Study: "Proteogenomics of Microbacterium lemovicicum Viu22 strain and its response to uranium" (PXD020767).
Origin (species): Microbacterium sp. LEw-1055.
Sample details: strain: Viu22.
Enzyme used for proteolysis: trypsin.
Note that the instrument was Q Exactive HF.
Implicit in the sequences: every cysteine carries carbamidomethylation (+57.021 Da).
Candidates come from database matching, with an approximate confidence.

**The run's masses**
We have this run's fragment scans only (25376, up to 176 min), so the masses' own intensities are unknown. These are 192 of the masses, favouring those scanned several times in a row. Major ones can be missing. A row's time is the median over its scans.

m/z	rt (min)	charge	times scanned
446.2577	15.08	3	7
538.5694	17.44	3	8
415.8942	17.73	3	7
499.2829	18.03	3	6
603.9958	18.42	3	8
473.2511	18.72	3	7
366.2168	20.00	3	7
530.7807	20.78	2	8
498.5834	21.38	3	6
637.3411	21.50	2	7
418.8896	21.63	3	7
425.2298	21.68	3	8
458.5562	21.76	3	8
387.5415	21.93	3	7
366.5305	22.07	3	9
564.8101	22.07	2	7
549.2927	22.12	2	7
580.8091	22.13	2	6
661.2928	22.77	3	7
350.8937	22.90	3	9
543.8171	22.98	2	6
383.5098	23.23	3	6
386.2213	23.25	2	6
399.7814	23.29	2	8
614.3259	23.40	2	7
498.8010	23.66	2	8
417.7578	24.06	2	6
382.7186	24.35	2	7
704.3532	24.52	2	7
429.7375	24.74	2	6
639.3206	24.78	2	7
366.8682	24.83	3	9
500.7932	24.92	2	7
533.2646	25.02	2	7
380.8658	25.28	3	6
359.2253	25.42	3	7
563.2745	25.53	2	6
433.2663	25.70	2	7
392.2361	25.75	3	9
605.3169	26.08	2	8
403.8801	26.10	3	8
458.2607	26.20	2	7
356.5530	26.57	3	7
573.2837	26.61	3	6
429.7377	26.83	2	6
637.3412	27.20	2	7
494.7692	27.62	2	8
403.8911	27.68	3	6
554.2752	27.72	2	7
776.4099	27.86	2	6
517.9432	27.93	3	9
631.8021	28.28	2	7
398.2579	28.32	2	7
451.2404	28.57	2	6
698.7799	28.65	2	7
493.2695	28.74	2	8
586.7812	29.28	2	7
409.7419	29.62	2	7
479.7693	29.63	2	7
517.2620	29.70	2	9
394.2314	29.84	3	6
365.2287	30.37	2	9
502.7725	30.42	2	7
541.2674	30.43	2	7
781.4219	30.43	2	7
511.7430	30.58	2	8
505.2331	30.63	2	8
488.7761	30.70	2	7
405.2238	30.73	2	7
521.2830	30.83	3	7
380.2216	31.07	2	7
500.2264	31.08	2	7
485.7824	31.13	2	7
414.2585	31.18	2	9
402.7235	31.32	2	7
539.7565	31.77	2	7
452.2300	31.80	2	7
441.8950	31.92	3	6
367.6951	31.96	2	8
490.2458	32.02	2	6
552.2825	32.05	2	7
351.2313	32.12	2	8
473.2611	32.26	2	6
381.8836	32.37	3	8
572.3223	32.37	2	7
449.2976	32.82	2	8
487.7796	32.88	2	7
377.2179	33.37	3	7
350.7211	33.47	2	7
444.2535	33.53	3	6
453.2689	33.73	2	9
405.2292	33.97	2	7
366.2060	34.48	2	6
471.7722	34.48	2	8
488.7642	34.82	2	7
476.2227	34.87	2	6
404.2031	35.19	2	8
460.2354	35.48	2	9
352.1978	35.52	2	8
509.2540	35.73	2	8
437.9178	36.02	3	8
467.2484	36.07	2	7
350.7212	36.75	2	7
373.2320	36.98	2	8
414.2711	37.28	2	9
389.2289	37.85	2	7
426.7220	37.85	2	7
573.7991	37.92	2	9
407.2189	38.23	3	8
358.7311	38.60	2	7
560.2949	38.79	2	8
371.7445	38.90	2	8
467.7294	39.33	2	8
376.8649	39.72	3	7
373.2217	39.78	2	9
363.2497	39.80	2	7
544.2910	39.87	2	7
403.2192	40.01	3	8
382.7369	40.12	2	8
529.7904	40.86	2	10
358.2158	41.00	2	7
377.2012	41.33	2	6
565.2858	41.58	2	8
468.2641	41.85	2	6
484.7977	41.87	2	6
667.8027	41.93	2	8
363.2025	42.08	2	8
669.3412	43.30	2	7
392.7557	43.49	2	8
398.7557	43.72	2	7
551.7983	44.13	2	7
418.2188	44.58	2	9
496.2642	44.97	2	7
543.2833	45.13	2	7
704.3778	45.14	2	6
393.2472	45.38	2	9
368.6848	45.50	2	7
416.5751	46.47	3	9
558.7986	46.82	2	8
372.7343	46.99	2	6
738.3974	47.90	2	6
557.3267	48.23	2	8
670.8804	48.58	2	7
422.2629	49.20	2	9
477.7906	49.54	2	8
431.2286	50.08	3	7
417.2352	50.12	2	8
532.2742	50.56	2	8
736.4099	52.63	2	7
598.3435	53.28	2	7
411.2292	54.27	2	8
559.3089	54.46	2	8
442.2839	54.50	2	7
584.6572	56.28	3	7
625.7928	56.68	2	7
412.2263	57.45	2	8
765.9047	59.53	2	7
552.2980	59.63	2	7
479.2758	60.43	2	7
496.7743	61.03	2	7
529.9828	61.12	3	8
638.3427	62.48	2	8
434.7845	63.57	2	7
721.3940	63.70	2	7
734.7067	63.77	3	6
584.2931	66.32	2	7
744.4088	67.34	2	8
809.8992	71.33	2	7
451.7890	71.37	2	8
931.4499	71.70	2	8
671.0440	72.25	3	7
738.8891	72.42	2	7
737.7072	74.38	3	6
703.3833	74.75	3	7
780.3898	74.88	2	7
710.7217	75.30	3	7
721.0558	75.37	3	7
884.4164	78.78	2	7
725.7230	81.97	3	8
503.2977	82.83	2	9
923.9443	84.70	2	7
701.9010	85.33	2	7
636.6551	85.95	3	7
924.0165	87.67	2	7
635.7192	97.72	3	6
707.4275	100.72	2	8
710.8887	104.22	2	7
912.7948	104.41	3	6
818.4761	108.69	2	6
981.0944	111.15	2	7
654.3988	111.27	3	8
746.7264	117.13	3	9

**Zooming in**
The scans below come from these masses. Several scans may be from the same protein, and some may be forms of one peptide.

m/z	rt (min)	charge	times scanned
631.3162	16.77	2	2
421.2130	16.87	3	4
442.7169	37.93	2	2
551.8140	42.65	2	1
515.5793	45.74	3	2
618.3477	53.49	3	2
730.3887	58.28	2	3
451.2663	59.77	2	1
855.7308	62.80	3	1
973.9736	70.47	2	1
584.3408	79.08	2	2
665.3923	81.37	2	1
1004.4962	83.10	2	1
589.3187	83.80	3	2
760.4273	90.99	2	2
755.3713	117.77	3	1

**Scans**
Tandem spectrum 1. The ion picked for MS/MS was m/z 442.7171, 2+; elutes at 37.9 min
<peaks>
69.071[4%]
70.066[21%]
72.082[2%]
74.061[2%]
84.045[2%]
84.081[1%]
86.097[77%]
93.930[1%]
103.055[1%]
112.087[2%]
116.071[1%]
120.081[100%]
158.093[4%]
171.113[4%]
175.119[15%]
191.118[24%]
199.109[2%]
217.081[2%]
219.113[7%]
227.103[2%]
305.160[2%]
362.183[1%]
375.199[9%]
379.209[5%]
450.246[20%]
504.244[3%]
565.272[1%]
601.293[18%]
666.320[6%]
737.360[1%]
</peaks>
Sequence: FATDAGFR (99%)
Interpreted peaks: [(74.06, "immonium T"), (112.09, "immonium R-NH3"), (120.08, "immonium F"), (158.09, "y1-NH3"), (175.12, "y1"), (191.12, "a2"), (217.08, "int(TD)"), (219.11, "b2"), (305.16, "y2-NH3"), (362.18, "y3-NH3"), (379.21, "y3"), (450.25, "y4"), (565.27, "y5"), (666.32, "y6"), (737.36, "y7")]

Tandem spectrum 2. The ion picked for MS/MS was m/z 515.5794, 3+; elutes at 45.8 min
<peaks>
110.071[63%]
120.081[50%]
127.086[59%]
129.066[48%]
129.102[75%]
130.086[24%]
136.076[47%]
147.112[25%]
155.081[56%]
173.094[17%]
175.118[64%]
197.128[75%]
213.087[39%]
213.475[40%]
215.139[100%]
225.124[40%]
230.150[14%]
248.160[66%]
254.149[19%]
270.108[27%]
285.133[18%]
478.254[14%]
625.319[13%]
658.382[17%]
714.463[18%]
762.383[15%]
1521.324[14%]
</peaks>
Sequence: ELGPDAAEHFTETK (90%)
Protein: Aldehyde dehydrogenase (DC432_07460, A0A2T7WM53, Microbacterium testaceum)
Interpreted peaks: [(110.07, "immonium H"), (120.08, "immonium F"), (127.09, "int(GP-CO)"), (129.10, "y1-H2O"), (130.09, "y1-NH3"), (147.11, "y1"), (155.08, "int(GP)"), (213.09, "int(PD)"), (215.14, "a2"), (225.12, "b2-H2O"), (230.15, "y2-H2O"), (248.16, "y2"), (270.11, "int(GPD)"), (285.13, "int(HF)"), (478.25, "y4"), (625.32, "y5"), (762.38, "y6")]

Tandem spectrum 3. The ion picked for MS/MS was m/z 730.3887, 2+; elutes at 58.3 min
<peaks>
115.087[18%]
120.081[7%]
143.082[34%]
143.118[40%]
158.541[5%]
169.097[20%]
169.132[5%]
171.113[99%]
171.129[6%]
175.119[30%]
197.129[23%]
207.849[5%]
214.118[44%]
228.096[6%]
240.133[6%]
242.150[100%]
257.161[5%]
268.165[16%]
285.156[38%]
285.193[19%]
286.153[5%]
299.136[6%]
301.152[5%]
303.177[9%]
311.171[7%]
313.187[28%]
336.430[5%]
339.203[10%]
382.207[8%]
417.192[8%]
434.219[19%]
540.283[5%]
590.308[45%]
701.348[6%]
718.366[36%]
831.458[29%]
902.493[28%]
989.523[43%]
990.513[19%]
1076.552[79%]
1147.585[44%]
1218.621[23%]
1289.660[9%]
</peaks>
Sequence: VAAAASSALQGVMQR (99%)
Interpreted peaks: [(115.09, "int(AA-CO)"), (143.08, "int(AA)"), (143.12, "a2"), (171.11, "b2"), (175.12, "y1"), (214.12, "int(AAA)"), (242.15, "b3"), (285.16, "int(QGV)"), (285.19, "a4"), (286.15, "y2-NH3"), (301.15, "int(AAAS)"), (303.18, "y2"), (313.19, "b4"), (417.19, "y3-NH3"), (434.22, "y3"), (540.28, "b7-H2O"), (590.31, "y5"), (701.35, "y6-NH3"), (718.37, "y6"), (831.46, "y7"), (902.49, "y8"), (989.52, "y9"), (1076.55, "y10"), (1147.59, "y11"), (1218.62, "y12"), (1289.66, "y13")]

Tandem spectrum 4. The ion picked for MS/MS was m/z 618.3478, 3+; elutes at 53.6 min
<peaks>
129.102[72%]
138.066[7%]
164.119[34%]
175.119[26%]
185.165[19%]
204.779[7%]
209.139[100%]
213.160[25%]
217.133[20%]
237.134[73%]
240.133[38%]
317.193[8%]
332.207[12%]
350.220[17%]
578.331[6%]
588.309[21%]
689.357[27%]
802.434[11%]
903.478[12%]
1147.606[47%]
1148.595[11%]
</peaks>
Sequence: HVLVEKPFTLTAAEAAR (99%)
Interpreted peaks: [(175.12, "y1"), (185.17, "int(VL-CO)"), (209.14, "a2"), (213.16, "int(VL)"), (237.13, "b2"), (317.19, "y3"), (332.21, "b3-H2O"), (350.22, "b3"), (578.33, "b5"), (588.31, "y6"), (689.36, "y7"), (802.43, "y8"), (903.48, "y9"), (1147.61, "y11")]

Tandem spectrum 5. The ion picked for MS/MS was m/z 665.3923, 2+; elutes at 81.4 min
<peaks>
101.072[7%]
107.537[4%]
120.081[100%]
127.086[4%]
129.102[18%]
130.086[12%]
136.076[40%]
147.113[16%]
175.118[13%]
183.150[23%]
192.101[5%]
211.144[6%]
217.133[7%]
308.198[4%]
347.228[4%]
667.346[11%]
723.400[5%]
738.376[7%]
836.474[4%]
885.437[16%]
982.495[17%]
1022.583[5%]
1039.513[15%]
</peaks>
Sequence: PPITSVQLFTVK (90%)
Interpreted peaks: [(101.07, "immonium Q"), (120.08, "immonium F"), (129.10, "y1-H2O"), (130.09, "y1-NH3"), (147.11, "y1"), (183.15, "int(PI-CO)"), (211.14, "int(PI)"), (308.20, "b3"), (347.23, "y3"), (723.40, "b7"), (1022.58, "y9")]

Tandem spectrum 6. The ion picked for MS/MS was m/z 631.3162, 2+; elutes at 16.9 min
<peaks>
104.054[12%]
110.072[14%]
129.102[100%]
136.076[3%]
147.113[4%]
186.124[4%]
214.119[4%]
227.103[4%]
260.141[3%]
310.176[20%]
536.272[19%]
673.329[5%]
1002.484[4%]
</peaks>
Sequence: MKTDIHPEYK (99%)
Protein: Large ribosomal subunit protein bL31B (rpmE2, A0A4Y4B7S2, Microbacterium maritypicum)
Interpreted peaks: [(104.05, "immonium M"), (110.07, "immonium H"), (129.10, "y1-H2O"), (136.08, "immonium Y"), (147.11, "y1"), (227.10, "int(PE)"), (260.14, "b2"), (310.18, "y2"), (536.27, "y4"), (673.33, "y5"), (1002.48, "y8")]

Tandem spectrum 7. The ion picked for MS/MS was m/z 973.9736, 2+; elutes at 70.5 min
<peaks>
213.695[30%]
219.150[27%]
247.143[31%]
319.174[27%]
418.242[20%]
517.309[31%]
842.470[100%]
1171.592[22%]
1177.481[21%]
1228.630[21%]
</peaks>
Sequence: VFTENEGAEQPLDVVSGR (90%)
Interpreted peaks: [(219.15, "a2"), (247.14, "b2"), (319.17, "y3"), (418.24, "y4"), (517.31, "y5"), (842.47, "y8")]

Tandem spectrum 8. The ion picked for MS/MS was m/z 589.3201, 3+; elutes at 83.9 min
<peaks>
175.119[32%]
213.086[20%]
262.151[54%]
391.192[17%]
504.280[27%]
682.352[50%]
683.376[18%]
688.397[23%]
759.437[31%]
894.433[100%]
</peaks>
Sequence: RPLAEDPDIAALLESR (99%)
Interpreted peaks: [(175.12, "y1"), (213.09, "int(DP)"), (262.15, "y2"), (391.19, "y3"), (504.28, "y4"), (682.35, "b6"), (688.40, "y6"), (759.44, "y7"), (894.43, "b8")]

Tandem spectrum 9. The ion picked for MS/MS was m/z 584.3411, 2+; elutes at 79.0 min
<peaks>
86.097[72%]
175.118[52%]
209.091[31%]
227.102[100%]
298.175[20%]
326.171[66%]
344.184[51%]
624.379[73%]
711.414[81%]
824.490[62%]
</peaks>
Sequence: (+42.01)-TTVLSPAPALR (90%)
Interpreted peaks: [(86.10, "immonium L/I"), (175.12, "y1"), (227.10, "b2-H2O"), (298.18, "int(LSP)"), (326.17, "b3-H2O"), (344.18, "b3"), (624.38, "y6"), (711.41, "y7"), (824.49, "y8")]

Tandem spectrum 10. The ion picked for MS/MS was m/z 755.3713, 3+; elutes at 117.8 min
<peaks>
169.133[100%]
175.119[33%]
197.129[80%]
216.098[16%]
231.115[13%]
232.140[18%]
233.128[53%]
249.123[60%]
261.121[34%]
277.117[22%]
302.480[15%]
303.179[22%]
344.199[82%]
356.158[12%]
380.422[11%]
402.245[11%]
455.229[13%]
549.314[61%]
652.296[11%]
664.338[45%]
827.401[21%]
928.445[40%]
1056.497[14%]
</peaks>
Sequence: EFPVFLPYSQQTYDFVAGR (99%)
Interpreted peaks: [(169.13, "int(PV-CO)"), (175.12, "y1"), (197.13, "int(PV)"), (216.10, "int(SQ)"), (232.14, "y2"), (233.13, "int(PY-CO)"), (249.12, "a2"), (261.12, "int(PY)"), (277.12, "b2"), (303.18, "y3"), (356.16, "b3-H2O"), (402.25, "y4"), (455.23, "b4-H2O"), (549.31, "y5"), (664.34, "y6"), (827.40, "y7"), (928.45, "y8"), (1056.50, "y9")]

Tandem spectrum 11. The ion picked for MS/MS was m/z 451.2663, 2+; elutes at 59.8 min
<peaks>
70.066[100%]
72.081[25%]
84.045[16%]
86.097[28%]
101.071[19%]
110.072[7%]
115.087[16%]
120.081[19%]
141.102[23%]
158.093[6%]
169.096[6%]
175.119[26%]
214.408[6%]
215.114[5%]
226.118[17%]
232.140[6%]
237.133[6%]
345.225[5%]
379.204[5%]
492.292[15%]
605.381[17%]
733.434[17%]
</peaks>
Sequence: APQLLFGR (99%)
Interpreted peaks: [(70.07, "immonium P"), (84.05, "immonium Q-NH3"), (86.10, "immonium L/I"), (101.07, "immonium Q"), (120.08, "immonium F"), (141.10, "a2"), (158.09, "y1-NH3"), (169.10, "b2"), (175.12, "y1"), (215.11, "y2-NH3"), (226.12, "int(PQ)"), (232.14, "y2"), (379.20, "y3"), (492.29, "y4"), (605.38, "y5"), (733.43, "y6")]

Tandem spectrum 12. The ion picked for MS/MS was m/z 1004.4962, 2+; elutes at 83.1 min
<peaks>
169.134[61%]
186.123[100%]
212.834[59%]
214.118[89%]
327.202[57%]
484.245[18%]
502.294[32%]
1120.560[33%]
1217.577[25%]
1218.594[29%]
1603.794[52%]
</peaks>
Sequence: NVLMGYLGVDSNAGDQAGVK (60%)
Interpreted peaks: [(186.12, "a2"), (214.12, "b2"), (327.20, "b3"), (502.29, "y5"), (1217.58, "y13")]

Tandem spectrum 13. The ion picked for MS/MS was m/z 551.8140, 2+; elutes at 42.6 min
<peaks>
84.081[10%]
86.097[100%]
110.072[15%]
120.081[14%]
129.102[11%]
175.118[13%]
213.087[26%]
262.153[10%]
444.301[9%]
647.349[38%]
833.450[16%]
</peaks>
Sequence: VGLSVSAVQSR (90%)
Protein: Putative transcriptional regulatory protein (MTE01_14970, A0A4Y3QKA8, Microbacterium testaceum)
Interpreted peaks: [(86.10, "immonium L/I"), (129.10, "a2"), (175.12, "y1"), (262.15, "y2"), (647.35, "y6"), (833.45, "y8")]

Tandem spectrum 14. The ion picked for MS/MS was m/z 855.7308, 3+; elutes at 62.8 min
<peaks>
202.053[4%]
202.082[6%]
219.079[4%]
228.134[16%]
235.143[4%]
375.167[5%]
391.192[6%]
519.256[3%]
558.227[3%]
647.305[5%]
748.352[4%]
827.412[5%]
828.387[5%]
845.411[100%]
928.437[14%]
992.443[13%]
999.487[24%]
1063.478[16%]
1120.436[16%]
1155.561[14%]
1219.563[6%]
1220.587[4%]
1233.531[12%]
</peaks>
Sequence: SGGSTDATEEAGGIIGVAM(+15.99)PTQQSER (90%)
Interpreted peaks: [(202.08, "b3"), (219.08, "int(AM(+15.99))"), (228.13, "int(GGI)"), (375.17, "int(GVAM(+15.99))"), (391.19, "y3"), (519.26, "y4"), (647.31, "y5"), (748.35, "y6"), (827.41, "y7-H2O"), (828.39, "y7-NH3"), (845.41, "y7"), (992.44, "y8"), (999.49, "y9-CH4SO"), (1063.48, "y9"), (1120.44, "b13"), (1219.56, "y11"), (1233.53, "b14")]

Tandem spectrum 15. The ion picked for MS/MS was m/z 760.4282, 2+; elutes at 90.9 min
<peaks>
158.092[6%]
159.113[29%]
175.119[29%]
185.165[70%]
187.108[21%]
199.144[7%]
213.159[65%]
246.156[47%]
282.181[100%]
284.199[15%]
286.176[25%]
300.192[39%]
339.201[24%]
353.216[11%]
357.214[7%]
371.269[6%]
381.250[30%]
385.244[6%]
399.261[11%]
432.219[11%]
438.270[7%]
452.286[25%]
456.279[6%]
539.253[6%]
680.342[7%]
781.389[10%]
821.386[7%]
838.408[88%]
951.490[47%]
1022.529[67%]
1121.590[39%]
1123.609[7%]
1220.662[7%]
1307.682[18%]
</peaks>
Sequence: VLSVVALGTTFGEAR (99%)
Interpreted peaks: [(158.09, "y1-NH3"), (159.11, "int(SV-CO)"), (175.12, "y1"), (185.17, "a2"), (187.11, "int(SV)"), (199.14, "int(VV)"), (213.16, "b2"), (246.16, "y2"), (282.18, "b3-H2O"), (284.20, "int(VAL)"), (286.18, "int(SVV)"), (300.19, "b3"), (357.21, "int(SVVA)"), (381.25, "b4-H2O"), (399.26, "b4"), (432.22, "y4"), (680.34, "y6"), (781.39, "y7"), (821.39, "y8-NH3"), (838.41, "y8"), (951.49, "y9"), (1022.53, "y10"), (1121.59, "y11"), (1220.66, "y12"), (1307.68, "y13")]

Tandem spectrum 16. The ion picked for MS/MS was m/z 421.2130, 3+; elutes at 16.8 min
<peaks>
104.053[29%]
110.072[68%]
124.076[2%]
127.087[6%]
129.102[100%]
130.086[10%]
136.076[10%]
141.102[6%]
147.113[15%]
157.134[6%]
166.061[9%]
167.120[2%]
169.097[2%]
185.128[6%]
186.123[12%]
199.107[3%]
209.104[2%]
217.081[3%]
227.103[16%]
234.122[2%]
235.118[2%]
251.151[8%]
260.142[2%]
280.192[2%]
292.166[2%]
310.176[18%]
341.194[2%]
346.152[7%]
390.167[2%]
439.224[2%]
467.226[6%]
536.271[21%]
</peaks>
Same neutral mass as scan 6, at another charge and at about the same time. Recurring here: scan 6's b2, y1, y2 and y4.
Sequence: MKTDIHPEYK (99%)
Protein: Large ribosomal subunit protein bL31B (rpmE2, A0A4Y4B7S2, Microbacterium maritypicum)
Interpreted peaks: [(104.05, "immonium M"), (110.07, "immonium H"), (129.10, "y1-H2O"), (130.09, "y1-NH3"), (136.08, "immonium Y"), (147.11, "y1"), (199.11, "int(PE-CO)"), (217.08, "int(TD)"), (227.10, "int(PE)"), (235.12, "int(HP)"), (251.15, "int(IH)"), (260.14, "b2"), (292.17, "y2-H2O"), (310.18, "y2"), (390.17, "int(PEY)"), (467.23, "int(TDIH)"), (536.27, "y4")]

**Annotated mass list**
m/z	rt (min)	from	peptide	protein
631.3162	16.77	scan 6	MKTDIHPEYK	rpmE2
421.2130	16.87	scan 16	MKTDIHPEYK	rpmE2
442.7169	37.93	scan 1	FATDAGFR	-
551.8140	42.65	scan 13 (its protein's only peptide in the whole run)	VGLSVSAVQSR	Putative transcriptional regulatory protein (A0A4Y3QKA8) (rests on one peptide)
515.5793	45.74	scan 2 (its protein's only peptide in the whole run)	ELGPDAAEHFTETK	Aldehyde dehydrogenase (A0A2T7WM53) (rests on one peptide)
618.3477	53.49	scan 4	HVLVEKPFTLTAAEAAR	-
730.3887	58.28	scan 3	VAAAASSALQGVMQR	-
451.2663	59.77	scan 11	APQLLFGR	-
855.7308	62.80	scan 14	SGGSTDATEEAGGIIGVAM(+15.99)PTQQSER	-
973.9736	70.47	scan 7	VFTENEGAEQPLDVVSGR	-
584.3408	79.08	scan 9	(+42.01)-TTVLSPAPALR	-
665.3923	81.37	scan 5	PPITSVQLFTVK	-
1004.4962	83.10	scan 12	NVLMGYLGVDSNAGDQAGVK (uncertain)	-
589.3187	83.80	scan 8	RPLAEDPDIAALLESR	-
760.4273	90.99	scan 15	VLSVVALGTTFGEAR	-
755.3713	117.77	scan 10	EFPVFLPYSQQTYDFVAGR	-